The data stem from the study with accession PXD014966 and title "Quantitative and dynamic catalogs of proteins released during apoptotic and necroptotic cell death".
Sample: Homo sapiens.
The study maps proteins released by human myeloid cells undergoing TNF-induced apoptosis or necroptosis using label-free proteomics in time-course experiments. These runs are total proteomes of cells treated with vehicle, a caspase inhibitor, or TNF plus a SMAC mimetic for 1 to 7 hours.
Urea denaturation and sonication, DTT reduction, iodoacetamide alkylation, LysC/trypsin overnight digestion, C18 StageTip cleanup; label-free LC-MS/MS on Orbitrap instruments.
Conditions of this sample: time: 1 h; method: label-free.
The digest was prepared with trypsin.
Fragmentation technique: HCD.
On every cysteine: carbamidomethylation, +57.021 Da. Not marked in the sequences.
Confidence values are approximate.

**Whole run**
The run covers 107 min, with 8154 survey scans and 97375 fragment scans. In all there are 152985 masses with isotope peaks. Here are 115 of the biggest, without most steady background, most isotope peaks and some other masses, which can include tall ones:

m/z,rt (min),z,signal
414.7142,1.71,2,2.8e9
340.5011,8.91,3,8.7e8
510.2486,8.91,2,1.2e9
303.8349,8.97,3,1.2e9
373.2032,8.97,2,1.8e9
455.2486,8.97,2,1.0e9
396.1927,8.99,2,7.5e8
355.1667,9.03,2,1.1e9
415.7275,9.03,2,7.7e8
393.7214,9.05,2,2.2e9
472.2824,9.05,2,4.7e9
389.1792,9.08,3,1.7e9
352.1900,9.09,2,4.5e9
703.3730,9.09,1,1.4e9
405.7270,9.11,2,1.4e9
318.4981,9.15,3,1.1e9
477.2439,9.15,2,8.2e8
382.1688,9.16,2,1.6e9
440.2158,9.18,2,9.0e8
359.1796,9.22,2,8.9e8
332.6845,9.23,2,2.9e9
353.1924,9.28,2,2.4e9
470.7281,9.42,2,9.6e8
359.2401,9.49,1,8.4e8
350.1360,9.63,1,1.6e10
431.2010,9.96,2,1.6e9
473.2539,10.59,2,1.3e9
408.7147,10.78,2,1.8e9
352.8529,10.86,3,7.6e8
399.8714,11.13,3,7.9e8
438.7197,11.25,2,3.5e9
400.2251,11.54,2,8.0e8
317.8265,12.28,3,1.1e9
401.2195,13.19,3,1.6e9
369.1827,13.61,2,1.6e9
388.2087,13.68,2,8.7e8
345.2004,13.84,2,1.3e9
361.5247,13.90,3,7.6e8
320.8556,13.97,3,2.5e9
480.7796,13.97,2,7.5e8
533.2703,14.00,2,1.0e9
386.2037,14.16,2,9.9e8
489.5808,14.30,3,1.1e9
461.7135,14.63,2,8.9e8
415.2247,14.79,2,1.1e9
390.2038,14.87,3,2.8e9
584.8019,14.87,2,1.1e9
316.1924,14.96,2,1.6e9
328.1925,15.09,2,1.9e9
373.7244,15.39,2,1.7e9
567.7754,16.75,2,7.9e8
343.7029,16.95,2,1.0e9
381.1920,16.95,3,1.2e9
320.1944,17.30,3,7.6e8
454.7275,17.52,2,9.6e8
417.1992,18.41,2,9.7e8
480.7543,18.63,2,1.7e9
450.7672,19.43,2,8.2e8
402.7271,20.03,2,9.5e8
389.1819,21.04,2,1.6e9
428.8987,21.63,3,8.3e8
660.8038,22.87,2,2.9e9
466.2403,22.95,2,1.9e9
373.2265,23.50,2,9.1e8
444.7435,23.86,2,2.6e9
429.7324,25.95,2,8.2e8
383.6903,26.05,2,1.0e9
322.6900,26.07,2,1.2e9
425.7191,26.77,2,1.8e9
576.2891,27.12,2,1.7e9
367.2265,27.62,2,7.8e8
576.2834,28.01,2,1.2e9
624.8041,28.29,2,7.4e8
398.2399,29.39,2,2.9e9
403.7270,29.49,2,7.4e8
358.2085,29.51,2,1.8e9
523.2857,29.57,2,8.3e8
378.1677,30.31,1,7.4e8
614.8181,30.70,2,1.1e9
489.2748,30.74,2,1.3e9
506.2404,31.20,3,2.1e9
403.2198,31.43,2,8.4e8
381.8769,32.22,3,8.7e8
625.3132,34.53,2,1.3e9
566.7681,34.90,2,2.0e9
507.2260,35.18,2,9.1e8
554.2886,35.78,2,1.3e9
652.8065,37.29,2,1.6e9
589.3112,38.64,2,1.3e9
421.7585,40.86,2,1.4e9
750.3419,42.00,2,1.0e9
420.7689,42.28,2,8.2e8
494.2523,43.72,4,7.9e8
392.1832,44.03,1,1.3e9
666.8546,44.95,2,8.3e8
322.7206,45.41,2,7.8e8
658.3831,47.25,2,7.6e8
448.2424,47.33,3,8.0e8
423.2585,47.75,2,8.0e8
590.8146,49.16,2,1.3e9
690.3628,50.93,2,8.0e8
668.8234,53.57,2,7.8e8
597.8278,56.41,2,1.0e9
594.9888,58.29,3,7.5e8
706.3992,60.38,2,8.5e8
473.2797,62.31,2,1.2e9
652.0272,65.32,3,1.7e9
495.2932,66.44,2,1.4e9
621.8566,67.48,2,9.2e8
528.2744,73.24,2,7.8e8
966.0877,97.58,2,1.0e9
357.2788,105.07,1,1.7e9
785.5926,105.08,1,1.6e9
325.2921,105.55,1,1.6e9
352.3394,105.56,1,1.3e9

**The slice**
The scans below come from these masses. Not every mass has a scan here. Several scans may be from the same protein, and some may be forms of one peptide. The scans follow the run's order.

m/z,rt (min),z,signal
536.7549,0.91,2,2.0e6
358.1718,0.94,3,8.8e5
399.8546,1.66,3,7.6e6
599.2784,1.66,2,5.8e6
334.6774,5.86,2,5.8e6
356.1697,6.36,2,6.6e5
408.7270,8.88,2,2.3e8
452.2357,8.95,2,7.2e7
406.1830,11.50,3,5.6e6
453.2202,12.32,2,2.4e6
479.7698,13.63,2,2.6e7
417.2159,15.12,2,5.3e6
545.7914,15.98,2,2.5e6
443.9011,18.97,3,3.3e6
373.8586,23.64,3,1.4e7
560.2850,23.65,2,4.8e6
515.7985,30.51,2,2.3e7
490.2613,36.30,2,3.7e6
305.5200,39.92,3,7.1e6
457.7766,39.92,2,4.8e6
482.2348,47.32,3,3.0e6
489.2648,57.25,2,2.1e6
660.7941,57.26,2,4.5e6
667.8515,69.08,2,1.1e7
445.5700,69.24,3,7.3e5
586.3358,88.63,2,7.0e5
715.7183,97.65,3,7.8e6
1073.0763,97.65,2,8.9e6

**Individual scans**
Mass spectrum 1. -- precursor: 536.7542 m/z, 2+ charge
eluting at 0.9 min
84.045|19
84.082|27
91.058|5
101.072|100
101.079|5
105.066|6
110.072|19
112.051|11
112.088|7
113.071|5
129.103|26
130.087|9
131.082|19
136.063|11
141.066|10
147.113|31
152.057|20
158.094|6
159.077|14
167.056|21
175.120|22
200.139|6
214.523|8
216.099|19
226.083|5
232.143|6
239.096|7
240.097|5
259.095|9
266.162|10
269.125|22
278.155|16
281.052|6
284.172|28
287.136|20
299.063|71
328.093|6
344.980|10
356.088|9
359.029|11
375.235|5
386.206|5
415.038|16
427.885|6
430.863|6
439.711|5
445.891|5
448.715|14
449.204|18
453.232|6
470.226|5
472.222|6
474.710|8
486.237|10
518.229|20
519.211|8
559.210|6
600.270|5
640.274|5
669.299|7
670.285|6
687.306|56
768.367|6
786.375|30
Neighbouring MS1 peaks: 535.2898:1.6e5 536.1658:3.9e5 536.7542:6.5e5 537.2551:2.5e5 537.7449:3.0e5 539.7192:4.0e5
Match: ASQVSNSDHK
Certainty: confident
Protein: N-terminal kinase-like protein (SCYL1, Q96KG9)
Labelled peaks: 147.113 [y1] | 284.172 [y2] | 486.237 [y4] | 600.270 [y5] | 687.306 [y6] | 786.375 [y7] | 159.077 [b2] | 287.136 [b3] | 386.206 [b4] | 129.103 [y1-H2O] | 130.087 [y1-NH3] | 266.162 [y2-H2O] | 669.299 [y6-H2O] | 670.285 [y6-NH3] | 768.367 [y7-H2O] | 448.715 [y8-H2O++] | 449.204 [y8-NH3++] | 141.066 [b2-H2O] | 269.125 [b3-H2O] | 131.082 [a2] | 84.045 [immonium Q-NH3] | 84.082 [immonium K-NH3] | 101.072 [immonium Q] | 110.072 [immonium H]

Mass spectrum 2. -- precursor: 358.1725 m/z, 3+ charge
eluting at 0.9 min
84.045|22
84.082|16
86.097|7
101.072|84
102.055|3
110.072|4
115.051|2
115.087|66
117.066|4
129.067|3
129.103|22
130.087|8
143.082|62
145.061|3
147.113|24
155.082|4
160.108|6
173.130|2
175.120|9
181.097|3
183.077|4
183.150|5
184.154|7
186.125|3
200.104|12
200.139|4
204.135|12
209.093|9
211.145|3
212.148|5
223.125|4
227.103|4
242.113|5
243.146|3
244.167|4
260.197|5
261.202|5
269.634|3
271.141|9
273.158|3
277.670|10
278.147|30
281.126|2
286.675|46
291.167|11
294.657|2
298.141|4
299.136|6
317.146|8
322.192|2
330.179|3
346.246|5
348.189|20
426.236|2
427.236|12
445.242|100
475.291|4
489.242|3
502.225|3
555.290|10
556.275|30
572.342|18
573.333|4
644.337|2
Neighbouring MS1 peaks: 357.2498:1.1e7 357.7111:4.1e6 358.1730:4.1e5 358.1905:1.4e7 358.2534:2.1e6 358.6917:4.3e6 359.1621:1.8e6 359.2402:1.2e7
Match: ASQVSNSDHK
Certainty: unlikely
Protein: N-terminal kinase-like protein (SCYL1, Q96KG9), if the peptide is right
Labelled peaks: 147.113 [y1] | 200.104 [y3++] | 129.103 [y1-H2O] | 130.087 [y1-NH3] | 84.045 [immonium Q-NH3] | 84.082 [immonium K-NH3] | 101.072 [immonium Q] | 110.072 [immonium H]
Probably mixed in: AAQPGSGK [z=2] - 143.082 [b2] | 204.135 [y2] | 271.141 [b3] | 291.167 [y3] | 348.189 [y4] | 445.242 [y5] | 644.337 [y7]

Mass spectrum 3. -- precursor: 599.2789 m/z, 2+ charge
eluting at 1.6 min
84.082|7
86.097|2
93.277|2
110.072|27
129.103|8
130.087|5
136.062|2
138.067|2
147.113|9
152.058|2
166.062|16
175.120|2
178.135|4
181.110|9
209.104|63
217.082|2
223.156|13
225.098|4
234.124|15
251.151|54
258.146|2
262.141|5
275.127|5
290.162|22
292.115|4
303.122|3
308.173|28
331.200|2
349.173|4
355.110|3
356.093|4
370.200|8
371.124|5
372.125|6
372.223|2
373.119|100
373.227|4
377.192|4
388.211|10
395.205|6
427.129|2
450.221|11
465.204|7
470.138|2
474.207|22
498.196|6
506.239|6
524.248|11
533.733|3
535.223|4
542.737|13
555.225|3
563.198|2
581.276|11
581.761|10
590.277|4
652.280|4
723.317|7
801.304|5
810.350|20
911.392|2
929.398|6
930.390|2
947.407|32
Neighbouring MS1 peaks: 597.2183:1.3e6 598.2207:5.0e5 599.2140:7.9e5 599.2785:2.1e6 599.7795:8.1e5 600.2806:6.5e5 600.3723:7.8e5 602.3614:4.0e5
Match: LHHSASDTSDK
Certainty: confident
Protein: Rho GTPase-activating protein 15 (ARHGAP15, Q53QZ3)
Labelled peaks: 147.113 [y1] | 262.141 [y2] | 349.173 [y3] | 450.221 [y4] | 652.280 [y6] | 723.317 [y7] | 810.350 [y8] | 947.407 [y9] | 474.207 [y9++] | 542.737 [y10++] | 251.151 [b2] | 388.211 [b3] | 129.103 [y1-H2O] | 130.087 [y1-NH3] | 929.398 [y9-H2O] | 930.390 [y9-NH3] | 465.204 [y9-H2O++] | 533.733 [y10-H2O++] | 370.200 [b3-H2O] | 223.156 [a2] | 590.277 [prec-H2O++] | 217.082 [internal DT] | 225.098 [internal HS] | 275.127 [internal HH] | 84.082 [immonium K-NH3] | 86.097 [immonium L/I] | 110.072 [immonium H]

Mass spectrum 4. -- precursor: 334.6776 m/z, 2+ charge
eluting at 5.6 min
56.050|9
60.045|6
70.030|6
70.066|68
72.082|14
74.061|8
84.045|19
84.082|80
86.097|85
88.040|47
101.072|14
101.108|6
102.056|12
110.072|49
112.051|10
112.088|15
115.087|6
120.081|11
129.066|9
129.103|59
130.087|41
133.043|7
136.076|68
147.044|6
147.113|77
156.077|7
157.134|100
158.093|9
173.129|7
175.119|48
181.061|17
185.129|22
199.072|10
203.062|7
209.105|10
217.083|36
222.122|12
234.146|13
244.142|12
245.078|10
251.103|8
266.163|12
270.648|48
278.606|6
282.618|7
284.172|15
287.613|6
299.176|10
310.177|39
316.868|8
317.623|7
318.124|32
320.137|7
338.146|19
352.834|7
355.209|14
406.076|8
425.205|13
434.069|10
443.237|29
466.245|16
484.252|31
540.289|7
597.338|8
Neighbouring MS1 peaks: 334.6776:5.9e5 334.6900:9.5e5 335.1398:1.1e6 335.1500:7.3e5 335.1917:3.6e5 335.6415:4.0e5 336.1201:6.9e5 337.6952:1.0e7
Match: GAPPGNR
Certainty: possible
Protein: SAFB-like transcription modulator (SLTM, Q9NWH9), if the peptide is right
Labelled peaks: 175.119 [y1] | 443.237 [y4] | 222.122 [y4++] | 540.289 [y5] | 270.648 [y5++] | 129.066 [b2] | 158.093 [y1-NH3] | 101.072 [a2] | 70.066 [immonium P] | 112.088 [immonium R-NH3]

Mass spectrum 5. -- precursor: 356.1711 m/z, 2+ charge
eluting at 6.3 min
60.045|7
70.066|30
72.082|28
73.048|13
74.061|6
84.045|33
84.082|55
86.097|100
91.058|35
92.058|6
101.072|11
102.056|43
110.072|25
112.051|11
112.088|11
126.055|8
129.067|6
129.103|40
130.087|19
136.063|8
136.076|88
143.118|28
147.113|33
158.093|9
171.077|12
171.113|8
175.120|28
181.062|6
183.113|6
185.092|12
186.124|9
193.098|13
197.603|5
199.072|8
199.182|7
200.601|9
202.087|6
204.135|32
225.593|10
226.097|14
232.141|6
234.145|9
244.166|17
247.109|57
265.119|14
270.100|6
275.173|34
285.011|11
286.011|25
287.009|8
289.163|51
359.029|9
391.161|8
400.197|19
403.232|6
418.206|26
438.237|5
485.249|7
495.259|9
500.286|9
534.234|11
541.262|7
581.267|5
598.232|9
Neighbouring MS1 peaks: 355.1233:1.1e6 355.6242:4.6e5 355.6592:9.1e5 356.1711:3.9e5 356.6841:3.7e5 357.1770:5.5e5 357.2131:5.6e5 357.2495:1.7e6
Match: ESGYAGK
Certainty: probable
Protein: GMP synthase [glutamine-hydrolyzing] (GMPS, P49915)
Labelled peaks: 147.113 [y1] | 204.135 [y2] | 275.173 [y3] | 438.237 [y4] | 495.259 [y5] | 129.103 [y1-H2O] | 130.087 [y1-NH3] | 186.124 [y2-H2O] | 199.072 [b2-H2O] | 102.056 [a1] | 60.045 [immonium S] | 84.045 [immonium E-H2O] | 84.082 [immonium K-NH3] | 136.076 [immonium Y]

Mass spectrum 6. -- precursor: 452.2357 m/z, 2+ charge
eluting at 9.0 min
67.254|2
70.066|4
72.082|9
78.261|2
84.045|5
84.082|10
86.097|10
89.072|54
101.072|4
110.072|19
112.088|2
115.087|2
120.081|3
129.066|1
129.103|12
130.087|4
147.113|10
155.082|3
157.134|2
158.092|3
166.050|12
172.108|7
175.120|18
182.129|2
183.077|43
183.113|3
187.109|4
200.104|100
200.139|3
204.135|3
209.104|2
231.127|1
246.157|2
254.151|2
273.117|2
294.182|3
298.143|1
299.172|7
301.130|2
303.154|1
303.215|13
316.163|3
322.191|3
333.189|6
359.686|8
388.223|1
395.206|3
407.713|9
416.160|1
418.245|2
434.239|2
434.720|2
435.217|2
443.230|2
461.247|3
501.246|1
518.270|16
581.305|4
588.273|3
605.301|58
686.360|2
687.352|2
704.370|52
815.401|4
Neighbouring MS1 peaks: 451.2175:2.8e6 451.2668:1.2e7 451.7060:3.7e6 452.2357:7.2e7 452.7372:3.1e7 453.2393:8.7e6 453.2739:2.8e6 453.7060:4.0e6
Match: AQVSGQSAR
Certainty: confident
Protein: Glycine--tRNA ligase (GARS1, P41250)
Labelled peaks: 175.120 [y1] | 246.157 [y2] | 333.189 [y3] | 461.247 [y4] | 231.127 [y4++] | 518.270 [y5] | 605.301 [y6] | 303.154 [y6++] | 704.370 [y7] | 200.104 [b2] | 299.172 [b3] | 443.230 [b5] | 158.092 [y1-NH3] | 316.163 [y3-NH3] | 501.246 [y5-NH3] | 588.273 [y6-NH3] | 686.360 [y7-H2O] | 815.401 [y8-NH3] | 407.713 [y8-H2O++] | 183.077 [b2-NH3] | 172.108 [a2] | 187.109 [internal VS] | 72.082 [immonium V] | 84.045 [immonium Q-NH3] | 101.072 [immonium Q] | 112.088 [immonium R-NH3]

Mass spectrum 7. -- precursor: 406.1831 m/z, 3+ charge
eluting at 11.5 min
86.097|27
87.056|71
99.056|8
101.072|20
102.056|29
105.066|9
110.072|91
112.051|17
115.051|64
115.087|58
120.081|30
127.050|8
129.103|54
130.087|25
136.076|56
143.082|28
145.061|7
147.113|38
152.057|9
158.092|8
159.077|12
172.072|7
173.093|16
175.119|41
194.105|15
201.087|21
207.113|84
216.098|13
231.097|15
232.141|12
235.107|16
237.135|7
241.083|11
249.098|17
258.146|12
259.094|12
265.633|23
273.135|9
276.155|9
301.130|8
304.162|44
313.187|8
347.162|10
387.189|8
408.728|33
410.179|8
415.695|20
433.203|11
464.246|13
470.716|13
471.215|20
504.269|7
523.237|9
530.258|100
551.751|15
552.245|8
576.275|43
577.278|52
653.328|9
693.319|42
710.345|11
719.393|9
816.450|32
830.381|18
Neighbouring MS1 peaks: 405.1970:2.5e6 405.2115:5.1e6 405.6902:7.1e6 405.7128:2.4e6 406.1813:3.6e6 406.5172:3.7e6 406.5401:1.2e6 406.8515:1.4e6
Match: GGGSQHYPEER
Certainty: confident
Protein: SAFB-like transcription modulator (SLTM, Q9NWH9)
Labelled peaks: 175.119 [y1] | 304.162 [y2] | 433.203 [y3] | 530.258 [y4] | 265.633 [y4++] | 693.319 [y5] | 347.162 [y5++] | 830.381 [y6] | 415.695 [y6++] | 523.237 [y8++] | 551.751 [y9++] | 115.051 [b2] | 172.072 [b3] | 158.092 [y1-NH3] | 470.716 [y7-H2O++] | 471.215 [y7-NH3++] | 87.056 [a2] | 127.050 [internal GS-H2O] | 145.061 [internal GS] | 216.098 [internal SQ] | 231.097 [internal EE-CO] | 241.083 [internal EE-H2O] | 259.094 [internal EE] | 273.135 [internal HY-CO] | 301.130 [internal HY] | 410.179 [internal GSQH] | 101.072 [immonium Q] | 102.056 [immonium E] | 110.072 [immonium H] | 136.076 [immonium Y]

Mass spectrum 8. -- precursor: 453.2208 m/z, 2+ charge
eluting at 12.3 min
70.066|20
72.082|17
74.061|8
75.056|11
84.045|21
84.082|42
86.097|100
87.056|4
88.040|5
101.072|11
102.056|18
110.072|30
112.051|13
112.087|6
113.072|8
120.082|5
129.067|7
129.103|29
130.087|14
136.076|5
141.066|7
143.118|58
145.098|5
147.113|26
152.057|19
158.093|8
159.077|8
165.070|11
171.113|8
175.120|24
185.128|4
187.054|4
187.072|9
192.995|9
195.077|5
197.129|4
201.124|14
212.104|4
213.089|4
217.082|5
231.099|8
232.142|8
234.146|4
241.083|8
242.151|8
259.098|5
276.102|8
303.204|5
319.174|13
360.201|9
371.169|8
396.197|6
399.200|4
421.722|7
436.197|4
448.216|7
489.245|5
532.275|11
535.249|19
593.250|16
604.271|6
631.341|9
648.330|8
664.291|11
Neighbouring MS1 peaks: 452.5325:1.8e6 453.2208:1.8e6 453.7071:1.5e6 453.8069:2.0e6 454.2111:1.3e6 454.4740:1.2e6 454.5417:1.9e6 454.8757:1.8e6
Match: GALASSEDR
Certainty: likely
Other contenders: QEEERSK (unlikely)
Another sequence also explains some of the peaks.
Protein: Tapasin-related protein (TAPBPL, Q9BX59), if the peptide is right
Labelled peaks (best match): 175.120 [y1] | 593.250 [y5] | 664.291 [y6] | 129.067 [b2] | 242.151 [b3] | 158.093 [y1-NH3] | 101.072 [a2] | 84.045 [immonium E-H2O] | 86.097 [immonium L/I] | 88.040 [immonium D] | 102.056 [immonium E] | 112.087 [immonium R-NH3]

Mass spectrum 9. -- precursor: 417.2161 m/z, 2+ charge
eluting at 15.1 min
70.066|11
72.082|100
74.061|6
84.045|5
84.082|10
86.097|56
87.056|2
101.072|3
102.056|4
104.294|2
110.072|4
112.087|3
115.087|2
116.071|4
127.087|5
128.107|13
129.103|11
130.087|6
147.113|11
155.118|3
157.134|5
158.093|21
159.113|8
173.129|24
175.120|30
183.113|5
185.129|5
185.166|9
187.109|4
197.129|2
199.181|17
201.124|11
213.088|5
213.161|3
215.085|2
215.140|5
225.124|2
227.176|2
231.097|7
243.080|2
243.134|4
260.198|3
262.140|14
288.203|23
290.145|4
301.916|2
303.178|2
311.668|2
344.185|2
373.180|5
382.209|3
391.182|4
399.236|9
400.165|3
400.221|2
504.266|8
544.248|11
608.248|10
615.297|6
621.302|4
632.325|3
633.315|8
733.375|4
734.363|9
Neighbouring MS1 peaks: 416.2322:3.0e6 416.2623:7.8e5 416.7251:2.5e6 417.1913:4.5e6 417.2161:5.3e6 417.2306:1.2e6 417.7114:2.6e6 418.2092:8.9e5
Match: VTELEDK
Certainty: confident
Protein: Exosome complex component 10 (EXOSC10, Q01780)
Labelled peaks: 147.113 [y1] | 262.140 [y2] | 391.182 [y3] | 504.266 [y4] | 633.315 [y5] | 734.363 [y6] | 201.124 [b2] | 129.103 [y1-H2O] | 130.087 [y1-NH3] | 615.297 [y5-H2O] | 183.113 [b2-H2O] | 173.129 [a2] | 213.088 [internal TE-H2O] | 215.140 [internal EL-CO] | 225.124 [internal EL-H2O] | 231.097 [internal TE] | 243.134 [internal EL] | 72.082 [immonium V] | 74.061 [immonium T] | 84.045 [immonium E-H2O] | 84.082 [immonium K-NH3] | 86.097 [immonium L/I] | 102.056 [immonium E]

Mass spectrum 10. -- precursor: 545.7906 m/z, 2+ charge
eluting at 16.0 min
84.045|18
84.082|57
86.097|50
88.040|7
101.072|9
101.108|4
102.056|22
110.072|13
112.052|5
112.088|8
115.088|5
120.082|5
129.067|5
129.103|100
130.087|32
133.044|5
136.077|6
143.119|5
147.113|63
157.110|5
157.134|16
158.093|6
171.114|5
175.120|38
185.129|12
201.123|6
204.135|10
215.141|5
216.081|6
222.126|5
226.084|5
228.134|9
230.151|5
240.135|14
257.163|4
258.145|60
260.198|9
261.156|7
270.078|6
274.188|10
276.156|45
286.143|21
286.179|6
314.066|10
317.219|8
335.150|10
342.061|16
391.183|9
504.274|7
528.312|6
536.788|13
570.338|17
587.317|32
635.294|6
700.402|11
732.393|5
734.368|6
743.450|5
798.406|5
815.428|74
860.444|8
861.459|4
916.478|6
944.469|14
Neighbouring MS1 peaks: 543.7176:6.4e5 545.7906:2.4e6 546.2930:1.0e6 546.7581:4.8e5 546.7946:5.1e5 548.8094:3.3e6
Match: RTVTEIDEK
Certainty: confident
Protein: Proteasome activator complex subunit 3 (PSME3, P61289)
Labelled peaks: 147.113 [y1] | 276.156 [y2] | 391.183 [y3] | 587.317 [b5] | 700.402 [b6] | 815.428 [b7] | 944.469 [b8] | 129.103 [y1-H2O] | 130.087 [y1-NH3] | 258.145 [y2-H2O] | 798.406 [b7-NH3] | 916.478 [a8] | 536.788 [prec-H2O++] | 201.123 [internal TV] | 84.045 [immonium E-H2O] | 84.082 [immonium K-NH3] | 86.097 [immonium L/I] | 88.040 [immonium D] | 101.108 [immonium K] | 102.056 [immonium E] | 112.088 [immonium R-NH3]

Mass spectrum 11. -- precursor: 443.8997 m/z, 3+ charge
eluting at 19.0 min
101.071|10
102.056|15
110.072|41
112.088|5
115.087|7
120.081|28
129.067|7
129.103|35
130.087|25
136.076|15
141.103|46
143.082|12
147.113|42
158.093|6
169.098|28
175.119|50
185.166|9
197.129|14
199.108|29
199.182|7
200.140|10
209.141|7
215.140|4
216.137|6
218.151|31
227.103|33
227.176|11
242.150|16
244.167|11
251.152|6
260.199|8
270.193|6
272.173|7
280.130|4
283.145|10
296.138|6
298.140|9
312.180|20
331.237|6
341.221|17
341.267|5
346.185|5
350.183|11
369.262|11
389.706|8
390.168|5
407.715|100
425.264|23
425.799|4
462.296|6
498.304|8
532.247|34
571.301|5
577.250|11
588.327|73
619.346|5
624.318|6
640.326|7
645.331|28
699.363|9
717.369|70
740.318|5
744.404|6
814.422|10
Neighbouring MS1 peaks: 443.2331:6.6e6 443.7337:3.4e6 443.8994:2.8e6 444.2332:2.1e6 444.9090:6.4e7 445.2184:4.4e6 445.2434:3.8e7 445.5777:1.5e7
Match: RIVEQDTM[Oxidation]PPK
Certainty: probable
Protein: ATP-dependent RNA helicase DDX3X (DDX3X, O00571) (or a close relative)
Labelled peaks: 147.113 [y1] | 244.167 [y2] | 341.221 [y3] | 270.193 [b2] | 369.262 [b3] | 498.304 [b4] | 129.103 [y1-H2O] | 130.087 [y1-NH3] | 341.267 [a3] | 101.071 [immonium Q] | 102.056 [immonium E] | 112.088 [immonium R-NH3]
Probably mixed in: AAVLGENGR [z=2] - 143.082 [b2] | 175.119 [y1] | 242.150 [b3] | 346.185 [y3] | 532.247 [y5] | 645.331 [y6] | 744.404 [y7]

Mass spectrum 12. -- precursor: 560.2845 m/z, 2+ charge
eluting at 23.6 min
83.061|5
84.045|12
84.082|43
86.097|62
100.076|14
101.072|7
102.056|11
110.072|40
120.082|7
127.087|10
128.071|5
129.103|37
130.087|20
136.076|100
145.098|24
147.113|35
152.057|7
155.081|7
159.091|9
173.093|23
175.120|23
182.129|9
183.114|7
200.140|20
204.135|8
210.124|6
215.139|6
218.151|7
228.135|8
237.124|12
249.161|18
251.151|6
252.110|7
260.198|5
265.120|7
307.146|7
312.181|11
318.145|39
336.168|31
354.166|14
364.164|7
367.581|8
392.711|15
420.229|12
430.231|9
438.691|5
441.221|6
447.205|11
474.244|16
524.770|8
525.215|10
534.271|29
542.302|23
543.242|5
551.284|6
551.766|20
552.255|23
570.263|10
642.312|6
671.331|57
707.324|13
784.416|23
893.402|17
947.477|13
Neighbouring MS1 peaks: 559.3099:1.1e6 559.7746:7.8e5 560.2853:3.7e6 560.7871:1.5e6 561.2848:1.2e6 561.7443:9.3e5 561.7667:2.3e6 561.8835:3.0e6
Match: ATYIHNCLK
Certainty: confident
Protein: Vacuolar protein sorting-associated protein VTA1 homolog (VTA1, Q9NP79)
Labelled peaks: 147.113 [y1] | 260.198 [y2] | 420.229 [y3] | 534.271 [y4] | 671.331 [y5] | 336.168 [y5++] | 784.416 [y6] | 392.711 [y6++] | 947.477 [y7] | 474.244 [y7++] | 524.770 [y8++] | 173.093 [b2] | 129.103 [y1-H2O] | 130.087 [y1-NH3] | 155.081 [b2-H2O] | 318.145 [b3-H2O] | 145.098 [a2] | 551.284 [prec-H2O++] | 237.124 [internal TY-CO] | 251.151 [internal IH] | 252.110 [internal HN] | 265.120 [internal TY] | 84.082 [immonium K-NH3] | 86.097 [immonium L/I] | 110.072 [immonium H] | 136.076 [immonium Y]

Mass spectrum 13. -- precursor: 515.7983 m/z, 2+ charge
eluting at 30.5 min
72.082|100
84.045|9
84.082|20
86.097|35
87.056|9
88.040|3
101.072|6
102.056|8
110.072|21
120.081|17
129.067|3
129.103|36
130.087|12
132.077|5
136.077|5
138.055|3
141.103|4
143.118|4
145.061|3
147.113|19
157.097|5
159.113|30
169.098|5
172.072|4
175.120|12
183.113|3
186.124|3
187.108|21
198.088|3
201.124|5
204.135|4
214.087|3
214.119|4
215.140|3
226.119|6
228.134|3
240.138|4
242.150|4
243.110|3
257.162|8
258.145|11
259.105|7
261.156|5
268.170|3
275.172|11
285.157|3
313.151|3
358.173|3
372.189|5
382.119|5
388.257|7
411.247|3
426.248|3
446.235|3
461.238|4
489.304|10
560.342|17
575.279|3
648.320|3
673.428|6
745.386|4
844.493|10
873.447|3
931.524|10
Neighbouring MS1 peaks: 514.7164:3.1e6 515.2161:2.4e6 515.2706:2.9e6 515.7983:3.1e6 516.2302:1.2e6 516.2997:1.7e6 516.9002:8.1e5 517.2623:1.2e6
Match: VSGNLATIQK
Certainty: confident
Protein: Rho GTPase-activating protein 15 (ARHGAP15, Q53QZ3)
Labelled peaks: 147.113 [y1] | 275.172 [y2] | 388.257 [y3] | 489.304 [y4] | 560.342 [y5] | 673.428 [y6] | 844.493 [y8] | 931.524 [y9] | 187.108 [b2] | 358.173 [b4] | 129.103 [y1-H2O] | 130.087 [y1-NH3] | 257.162 [y2-H2O] | 258.145 [y2-NH3] | 169.098 [b2-H2O] | 226.119 [b3-H2O] | 159.113 [a2] | 145.061 [internal SG] | 172.072 [internal GN] | 215.140 [internal TI] | 228.134 [internal NL] | 242.150 [internal IQ] | 259.105 [internal SGN] | 285.157 [internal GNL] | 372.189 [internal SGNL] | 72.082 [immonium V] | 84.045 [immonium Q-NH3] | 84.082 [immonium K-NH3] | 86.097 [immonium L/I] | 87.056 [immonium N] | 101.072 [immonium Q]

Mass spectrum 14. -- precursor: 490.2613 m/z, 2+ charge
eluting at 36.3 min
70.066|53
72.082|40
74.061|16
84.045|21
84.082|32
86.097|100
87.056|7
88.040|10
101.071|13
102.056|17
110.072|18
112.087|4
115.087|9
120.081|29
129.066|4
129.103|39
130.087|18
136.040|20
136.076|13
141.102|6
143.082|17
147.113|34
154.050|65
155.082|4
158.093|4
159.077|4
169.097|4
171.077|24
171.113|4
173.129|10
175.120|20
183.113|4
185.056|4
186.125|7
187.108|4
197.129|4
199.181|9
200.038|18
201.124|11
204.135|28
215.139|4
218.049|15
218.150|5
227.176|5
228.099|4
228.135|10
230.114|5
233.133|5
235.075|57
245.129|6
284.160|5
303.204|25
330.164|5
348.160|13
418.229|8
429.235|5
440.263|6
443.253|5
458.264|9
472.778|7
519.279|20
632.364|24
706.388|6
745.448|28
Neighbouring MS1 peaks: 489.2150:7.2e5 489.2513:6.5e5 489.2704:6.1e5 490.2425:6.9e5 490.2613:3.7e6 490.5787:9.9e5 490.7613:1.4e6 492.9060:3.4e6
Match: SM[Oxidation]ILTDVGK
Certainty: confident
Protein: Rho GTPase-activating protein 15 (ARHGAP15, Q53QZ3)
Labelled peaks: 147.113 [y1] | 204.135 [y2] | 303.204 [y3] | 418.229 [y4] | 519.279 [y5] | 632.364 [y6] | 745.448 [y7] | 235.075 [b2] | 348.160 [b3] | 129.103 [y1-H2O] | 130.087 [y1-NH3] | 186.125 [y2-H2O] | 187.108 [y2-NH3] | 171.077 [b2-CH4SO] | 284.160 [b3-CH4SO] | 458.264 [prec-CH4SO++] | 330.164 [internal LTD] | 429.235 [internal LTDV] | 443.253 [internal ILTD] | 72.082 [immonium V] | 74.061 [immonium T] | 84.082 [immonium K-NH3] | 86.097 [immonium L/I] | 88.040 [immonium D]

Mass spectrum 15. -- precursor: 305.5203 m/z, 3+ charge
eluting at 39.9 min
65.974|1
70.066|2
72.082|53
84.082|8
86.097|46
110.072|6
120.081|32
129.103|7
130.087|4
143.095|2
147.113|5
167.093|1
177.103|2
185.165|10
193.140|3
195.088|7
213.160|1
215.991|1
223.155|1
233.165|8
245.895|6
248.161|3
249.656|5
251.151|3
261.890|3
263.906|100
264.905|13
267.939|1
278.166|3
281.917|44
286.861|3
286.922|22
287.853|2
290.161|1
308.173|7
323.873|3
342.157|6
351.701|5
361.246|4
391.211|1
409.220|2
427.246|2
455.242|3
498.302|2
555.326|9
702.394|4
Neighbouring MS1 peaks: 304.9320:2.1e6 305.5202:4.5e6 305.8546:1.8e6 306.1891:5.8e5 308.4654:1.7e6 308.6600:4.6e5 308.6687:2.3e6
Match: VLFGHLTK
Certainty: confident
Protein: Rho GTPase-activating protein 15 (ARHGAP15, Q53QZ3)
Labelled peaks: 147.113 [y1] | 248.161 [y2] | 361.246 [y3] | 498.302 [y4] | 249.656 [y4++] | 555.326 [y5] | 278.166 [y5++] | 702.394 [y6] | 351.701 [y6++] | 213.160 [b2] | 129.103 [y1-H2O] | 130.087 [y1-NH3] | 185.165 [a2] | 167.093 [internal GH-CO] | 195.088 [internal GH] | 223.155 [internal HL-CO] | 251.151 [internal HL] | 308.173 [internal GHL] | 342.157 [internal FGH] | 409.220 [internal GHLT] | 455.242 [internal LFGH] | 72.082 [immonium V] | 84.082 [immonium K-NH3] | 86.097 [immonium L/I] | 110.072 [immonium H] | 120.081 [immonium F]

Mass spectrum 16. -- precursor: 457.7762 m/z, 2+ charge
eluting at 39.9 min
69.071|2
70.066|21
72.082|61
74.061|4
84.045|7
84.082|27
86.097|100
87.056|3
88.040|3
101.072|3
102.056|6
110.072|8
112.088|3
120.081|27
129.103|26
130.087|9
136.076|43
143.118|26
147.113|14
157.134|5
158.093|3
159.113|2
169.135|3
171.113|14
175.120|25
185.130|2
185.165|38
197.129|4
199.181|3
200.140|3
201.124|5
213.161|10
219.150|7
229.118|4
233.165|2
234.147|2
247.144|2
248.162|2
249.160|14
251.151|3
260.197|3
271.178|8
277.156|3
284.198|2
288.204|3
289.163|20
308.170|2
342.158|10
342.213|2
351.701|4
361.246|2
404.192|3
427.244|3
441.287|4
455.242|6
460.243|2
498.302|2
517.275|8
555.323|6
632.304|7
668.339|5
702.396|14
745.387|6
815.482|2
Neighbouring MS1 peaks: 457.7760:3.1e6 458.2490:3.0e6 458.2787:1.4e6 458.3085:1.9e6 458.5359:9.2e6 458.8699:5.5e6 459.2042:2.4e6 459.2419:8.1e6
Same neutral mass as scan 15, in a different charge state and at about the same time. The peaks in common include that scan's b2, y1, y2, y3, y4, y5, y6 and y6++.
Match: VLFGHLTK
Certainty: confident
Protein: Rho GTPase-activating protein 15 (ARHGAP15, Q53QZ3)
Labelled peaks: 147.113 [y1] | 248.162 [y2] | 361.246 [y3] | 498.302 [y4] | 555.323 [y5] | 702.396 [y6] | 351.701 [y6++] | 815.482 [y7] | 213.161 [b2] | 129.103 [y1-H2O] | 130.087 [y1-NH3] | 185.165 [a2] | 251.151 [internal HL] | 308.170 [internal GHL] | 342.158 [internal FGH] | 455.242 [internal LFGH] | 72.082 [immonium V] | 74.061 [immonium T] | 84.082 [immonium K-NH3] | 86.097 [immonium L/I] | 110.072 [immonium H] | 120.081 [immonium F]

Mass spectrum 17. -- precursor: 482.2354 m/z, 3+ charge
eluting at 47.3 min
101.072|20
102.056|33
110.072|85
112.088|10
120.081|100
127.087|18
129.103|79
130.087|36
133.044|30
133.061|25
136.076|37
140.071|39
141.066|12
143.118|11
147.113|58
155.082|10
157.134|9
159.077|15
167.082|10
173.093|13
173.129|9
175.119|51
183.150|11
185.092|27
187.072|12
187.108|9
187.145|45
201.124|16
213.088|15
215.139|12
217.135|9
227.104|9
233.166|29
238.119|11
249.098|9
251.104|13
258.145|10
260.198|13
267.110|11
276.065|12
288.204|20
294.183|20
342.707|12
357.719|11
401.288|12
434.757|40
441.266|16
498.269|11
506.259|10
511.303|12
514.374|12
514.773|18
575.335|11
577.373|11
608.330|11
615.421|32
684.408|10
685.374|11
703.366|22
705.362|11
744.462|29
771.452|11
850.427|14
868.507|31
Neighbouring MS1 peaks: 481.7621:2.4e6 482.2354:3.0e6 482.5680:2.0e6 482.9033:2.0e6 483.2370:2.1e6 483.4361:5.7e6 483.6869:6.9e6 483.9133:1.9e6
Match: ETADCPGHGLLFK
Certainty: confident
Protein: tRNA-dihydrouridine(16/17) synthase [NAD(P)(+)]-like (DUS1L, Q6P1R4)
Labelled peaks: 147.113 [y1] | 294.183 [y2] | 577.373 [y5] | 357.719 [y6++] | 771.452 [y7] | 868.507 [y8] | 434.757 [y8++] | 514.773 [y9++] | 129.103 [y1-H2O] | 130.087 [y1-NH3] | 506.259 [y9-NH3++] | 213.088 [b2-H2O] | 102.056 [a1] | 575.335 [internal PGHGLL] | 110.072 [immonium H] | 120.081 [immonium F] | 133.044 [immonium C(cam)]

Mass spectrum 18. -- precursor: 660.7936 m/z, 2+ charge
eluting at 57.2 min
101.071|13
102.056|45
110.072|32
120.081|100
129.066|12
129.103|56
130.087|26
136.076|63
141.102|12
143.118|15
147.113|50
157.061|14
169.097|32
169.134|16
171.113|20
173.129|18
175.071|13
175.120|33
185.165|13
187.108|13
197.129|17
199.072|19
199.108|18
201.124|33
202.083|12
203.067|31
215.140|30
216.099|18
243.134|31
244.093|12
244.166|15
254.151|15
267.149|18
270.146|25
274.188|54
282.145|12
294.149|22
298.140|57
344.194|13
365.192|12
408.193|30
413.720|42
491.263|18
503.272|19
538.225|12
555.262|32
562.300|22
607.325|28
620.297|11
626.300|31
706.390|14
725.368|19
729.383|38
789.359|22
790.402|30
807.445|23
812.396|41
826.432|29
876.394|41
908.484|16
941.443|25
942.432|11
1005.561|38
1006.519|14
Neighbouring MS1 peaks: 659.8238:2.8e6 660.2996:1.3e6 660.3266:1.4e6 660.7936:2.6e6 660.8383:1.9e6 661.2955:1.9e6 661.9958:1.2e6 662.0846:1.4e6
Match: no reliable match

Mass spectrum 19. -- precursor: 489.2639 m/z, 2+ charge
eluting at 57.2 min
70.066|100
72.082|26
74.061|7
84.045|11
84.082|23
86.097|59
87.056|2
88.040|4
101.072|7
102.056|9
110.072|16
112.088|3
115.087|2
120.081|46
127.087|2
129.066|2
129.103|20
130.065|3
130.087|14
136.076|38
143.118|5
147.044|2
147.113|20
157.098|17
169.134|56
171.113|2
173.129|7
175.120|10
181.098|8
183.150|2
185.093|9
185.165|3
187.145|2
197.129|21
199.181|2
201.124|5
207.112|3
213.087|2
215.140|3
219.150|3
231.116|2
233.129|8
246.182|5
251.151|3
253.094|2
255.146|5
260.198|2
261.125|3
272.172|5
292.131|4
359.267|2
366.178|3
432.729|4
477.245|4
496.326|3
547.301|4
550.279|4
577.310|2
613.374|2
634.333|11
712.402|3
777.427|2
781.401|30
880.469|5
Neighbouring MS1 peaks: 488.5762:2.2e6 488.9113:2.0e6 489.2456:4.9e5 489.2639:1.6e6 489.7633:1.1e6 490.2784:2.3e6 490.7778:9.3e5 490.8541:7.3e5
Match: PVFSFQPR
Certainty: confident
Protein: Serine--tRNA ligase, mitochondrial (SARS2, Q9NP81)
Labelled peaks: 175.120 [y1] | 272.172 [y2] | 547.301 [y4] | 634.333 [y5] | 781.401 [y6] | 880.469 [y7] | 197.129 [b2] | 255.146 [y2-NH3] | 169.134 [a2] | 70.066 [immonium P] | 72.082 [immonium V] | 84.045 [immonium Q-NH3] | 101.072 [immonium Q] | 112.088 [immonium R-NH3] | 120.081 [immonium F]

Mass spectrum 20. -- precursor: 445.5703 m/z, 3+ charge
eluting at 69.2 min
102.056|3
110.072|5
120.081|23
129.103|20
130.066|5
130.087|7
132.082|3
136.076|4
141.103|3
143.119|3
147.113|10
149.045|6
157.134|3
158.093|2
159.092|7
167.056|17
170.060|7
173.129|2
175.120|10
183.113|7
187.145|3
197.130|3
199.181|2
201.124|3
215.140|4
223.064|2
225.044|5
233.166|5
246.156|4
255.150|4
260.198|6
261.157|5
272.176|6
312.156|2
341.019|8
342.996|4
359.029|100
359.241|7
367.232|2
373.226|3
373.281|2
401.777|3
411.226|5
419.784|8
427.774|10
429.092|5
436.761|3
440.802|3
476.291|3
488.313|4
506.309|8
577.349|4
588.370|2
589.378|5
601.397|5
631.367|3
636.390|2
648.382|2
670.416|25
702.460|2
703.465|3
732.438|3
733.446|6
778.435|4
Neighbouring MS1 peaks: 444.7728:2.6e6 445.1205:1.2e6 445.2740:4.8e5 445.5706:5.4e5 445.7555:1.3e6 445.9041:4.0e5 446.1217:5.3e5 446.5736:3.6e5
Match: ISEIEDAAFLAR
Certainty: confident
Protein: Erlin-1 (ERLIN1, O75477) (or a close relative)
Labelled peaks: 175.120 [y1] | 246.156 [y2] | 359.241 [y3] | 506.309 [y4] | 577.349 [y5] | 648.382 [y6] | 201.124 [b2] | 158.093 [y1-NH3] | 183.113 [b2-H2O] | 312.156 [b3-H2O] | 173.129 [a2] | 102.056 [immonium E] | 120.081 [immonium F]

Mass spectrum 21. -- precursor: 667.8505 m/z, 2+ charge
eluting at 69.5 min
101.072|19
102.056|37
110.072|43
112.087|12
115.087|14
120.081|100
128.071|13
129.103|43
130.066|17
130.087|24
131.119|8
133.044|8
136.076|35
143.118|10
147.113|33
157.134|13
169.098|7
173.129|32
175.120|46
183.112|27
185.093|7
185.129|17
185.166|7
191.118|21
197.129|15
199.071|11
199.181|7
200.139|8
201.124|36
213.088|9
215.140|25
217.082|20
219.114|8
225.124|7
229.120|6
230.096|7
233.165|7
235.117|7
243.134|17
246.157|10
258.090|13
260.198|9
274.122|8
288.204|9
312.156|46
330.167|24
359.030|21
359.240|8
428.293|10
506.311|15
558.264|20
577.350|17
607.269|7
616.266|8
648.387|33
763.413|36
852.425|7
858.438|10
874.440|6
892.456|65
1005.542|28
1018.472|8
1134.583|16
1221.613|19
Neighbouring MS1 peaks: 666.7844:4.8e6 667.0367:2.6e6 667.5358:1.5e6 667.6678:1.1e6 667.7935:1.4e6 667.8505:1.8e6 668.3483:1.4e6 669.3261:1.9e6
Same neutral mass as scan 20, at another charge and at about the same time. The peaks in common include that scan's b2, y1, y2, y3, y4, y5 and y6.
Match: ISEIEDAAFLAR
Certainty: confident
Protein: Erlin-1 (ERLIN1, O75477) (or a close relative)
Labelled peaks: 175.120 [y1] | 246.157 [y2] | 359.240 [y3] | 506.311 [y4] | 577.350 [y5] | 648.387 [y6] | 763.413 [y7] | 892.456 [y8] | 1005.542 [y9] | 1134.583 [y10] | 1221.613 [y11] | 201.124 [b2] | 330.167 [b3] | 874.440 [y8-H2O] | 183.112 [b2-H2O] | 312.156 [b3-H2O] | 173.129 [a2] | 157.134 [internal LA-CO] | 185.129 [internal LA] | 191.118 [internal AF-CO] | 199.071 [internal SE-H2O] | 215.140 [internal EI-CO] | 217.082 [internal SE] | 219.114 [internal AF] | 225.124 [internal EI-H2O] | 243.134 [internal EI] | 102.056 [immonium E] | 112.087 [immonium R-NH3] | 120.081 [immonium F]

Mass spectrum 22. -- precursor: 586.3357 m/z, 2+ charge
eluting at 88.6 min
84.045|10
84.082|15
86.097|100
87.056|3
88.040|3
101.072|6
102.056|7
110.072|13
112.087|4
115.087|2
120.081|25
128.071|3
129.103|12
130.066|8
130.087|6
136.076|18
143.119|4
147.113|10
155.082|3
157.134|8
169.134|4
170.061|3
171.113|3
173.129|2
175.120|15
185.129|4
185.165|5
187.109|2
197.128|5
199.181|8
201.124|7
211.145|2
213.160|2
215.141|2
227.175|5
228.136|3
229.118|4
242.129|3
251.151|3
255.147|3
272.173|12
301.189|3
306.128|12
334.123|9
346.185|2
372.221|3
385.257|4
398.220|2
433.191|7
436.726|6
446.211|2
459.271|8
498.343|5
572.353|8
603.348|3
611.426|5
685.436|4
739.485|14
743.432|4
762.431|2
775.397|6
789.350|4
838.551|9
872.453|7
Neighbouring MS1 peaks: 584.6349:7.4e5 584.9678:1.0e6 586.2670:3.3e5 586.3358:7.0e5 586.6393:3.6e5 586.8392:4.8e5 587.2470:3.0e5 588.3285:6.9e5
Match: M[Oxidation]WVQLLIPR
Certainty: confident
Protein: Proteasome activator complex subunit 3 (PSME3, P61289)
Labelled peaks: 175.120 [y1] | 272.173 [y2] | 385.257 [y3] | 498.343 [y4] | 611.426 [y5] | 739.485 [y6] | 838.551 [y7] | 334.123 [b2] | 433.191 [b3] | 255.147 [y2-NH3] | 306.128 [a2] | 199.181 [internal LL-CO] | 211.145 [internal IP] | 227.175 [internal LL] | 228.136 [internal VQ] | 84.045 [immonium Q-NH3] | 86.097 [immonium L/I] | 101.072 [immonium Q] | 112.087 [immonium R-NH3]

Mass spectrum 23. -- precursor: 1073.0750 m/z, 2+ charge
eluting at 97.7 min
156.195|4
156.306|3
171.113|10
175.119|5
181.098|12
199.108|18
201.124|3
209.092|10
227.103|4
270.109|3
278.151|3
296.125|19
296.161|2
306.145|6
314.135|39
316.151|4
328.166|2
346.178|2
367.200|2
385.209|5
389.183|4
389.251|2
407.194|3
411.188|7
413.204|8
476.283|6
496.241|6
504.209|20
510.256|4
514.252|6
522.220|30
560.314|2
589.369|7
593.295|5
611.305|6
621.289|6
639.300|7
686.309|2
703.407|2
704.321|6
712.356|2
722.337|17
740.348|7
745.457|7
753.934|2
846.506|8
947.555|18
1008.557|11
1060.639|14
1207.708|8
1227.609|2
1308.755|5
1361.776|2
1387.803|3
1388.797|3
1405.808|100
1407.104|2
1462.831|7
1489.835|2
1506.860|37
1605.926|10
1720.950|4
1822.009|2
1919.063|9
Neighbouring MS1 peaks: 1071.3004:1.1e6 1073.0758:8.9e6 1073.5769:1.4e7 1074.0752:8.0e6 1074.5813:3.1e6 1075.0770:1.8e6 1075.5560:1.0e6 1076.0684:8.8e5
Match: EPPTDVTPTFLTTGVLSTLR
Certainty: confident
Protein: GMP synthase [glutamine-hydrolyzing] (GMPS, P49915)
Labelled peaks: 175.119 [y1] | 389.251 [y3] | 476.283 [y4] | 589.369 [y5] | 745.457 [y7] | 846.506 [y8] | 947.555 [y9] | 1060.639 [y10] | 1207.708 [y11] | 1308.755 [y12] | 1405.808 [y13] | 703.407 [y13++] | 1506.860 [y14] | 753.934 [y14++] | 1605.926 [y15] | 1720.950 [y16] | 1822.009 [y17] | 1919.063 [y18] | 1008.557 [y19++] | 227.103 [b2] | 639.300 [b6] | 740.348 [b7] | 1387.803 [y13-H2O] | 1489.835 [y14-NH3] | 209.092 [b2-H2O] | 306.145 [b3-H2O] | 407.194 [b4-H2O] | 522.220 [b5-H2O] | 621.289 [b6-H2O] | 722.337 [b7-H2O] | 199.108 [a2] | 296.161 [a3] | 611.305 [a6] | 712.356 [a7] | 201.124 [internal VT] | 296.125 [internal PTD-H2O] | 314.135 [internal PTD] | 316.151 [internal TDV] | 328.166 [internal PTF-H2O] | 346.178 [internal PTF] | 411.188 [internal PPTD] | 413.204 [internal PTDV] | 510.256 [internal PPTDV] | 514.252 [internal PTDVT] | 1388.797 [y13-H2O M+1]

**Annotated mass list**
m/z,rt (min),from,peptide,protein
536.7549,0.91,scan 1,ASQVSNSDHK,SCYL1
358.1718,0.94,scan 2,ASQVSNSDHK (only a guess),"SCYL1, if the peptide is right"
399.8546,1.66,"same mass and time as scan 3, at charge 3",LHHSASDTSDK,ARHGAP15
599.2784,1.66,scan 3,LHHSASDTSDK,ARHGAP15
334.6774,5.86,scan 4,GAPPGNR (uncertain),"SLTM, if the peptide is right"
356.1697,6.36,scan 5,ESGYAGK,GMPS
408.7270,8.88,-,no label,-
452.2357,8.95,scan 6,AQVSGQSAR,GARS1
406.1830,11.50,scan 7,GGGSQHYPEER,SLTM
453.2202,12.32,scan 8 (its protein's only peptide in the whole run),GALASSEDR (uncertain),"TAPBPL, if the peptide is right (rests on one peptide)"
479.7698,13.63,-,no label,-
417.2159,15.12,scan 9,VTELEDK,EXOSC10
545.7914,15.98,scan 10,RTVTEIDEK,PSME3
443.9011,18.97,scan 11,RIVEQDTM[Oxidation]PPK,DDX3X (or a close relative)
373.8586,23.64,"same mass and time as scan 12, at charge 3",ATYIHNCLK,VTA1
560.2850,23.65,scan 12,ATYIHNCLK,VTA1
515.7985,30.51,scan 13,VSGNLATIQK,ARHGAP15
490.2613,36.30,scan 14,SM[Oxidation]ILTDVGK,ARHGAP15
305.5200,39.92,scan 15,VLFGHLTK,ARHGAP15
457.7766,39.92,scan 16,VLFGHLTK,ARHGAP15
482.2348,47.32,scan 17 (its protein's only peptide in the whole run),ETADCPGHGLLFK,DUS1L (rests on one peptide)
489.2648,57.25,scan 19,PVFSFQPR,SARS2
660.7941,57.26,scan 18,no label,-
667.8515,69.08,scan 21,ISEIEDAAFLAR,ERLIN1 (or a close relative)
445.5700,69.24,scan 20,ISEIEDAAFLAR,ERLIN1 (or a close relative)
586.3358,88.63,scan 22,M[Oxidation]WVQLLIPR,PSME3
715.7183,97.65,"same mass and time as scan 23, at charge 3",EPPTDVTPTFLTTGVLSTLR,GMPS
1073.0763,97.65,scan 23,EPPTDVTPTFLTTGVLSTLR,GMPS

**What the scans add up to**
- Scans 3, 13, 14, 15 and 16: 4 peptides of Rho GTPase-activating protein 15 (ARHGAP15, Q53QZ3). These scans cover residues 43-51, 238-248, 318-327 and 408-415 of its 475 residues.
- Scans 5 and 23: 2 peptides of GMP synthase [glutamine-hydrolyzing] (GMPS, P49915). These scans cover residues 570-589 and 601-607 of its 693 residues.
- Scans 10 and 22: 2 peptides of Proteasome activator complex subunit 3 (PSME3, P61289). These scans cover residues 138-146 and 204-212 of its 254 residues.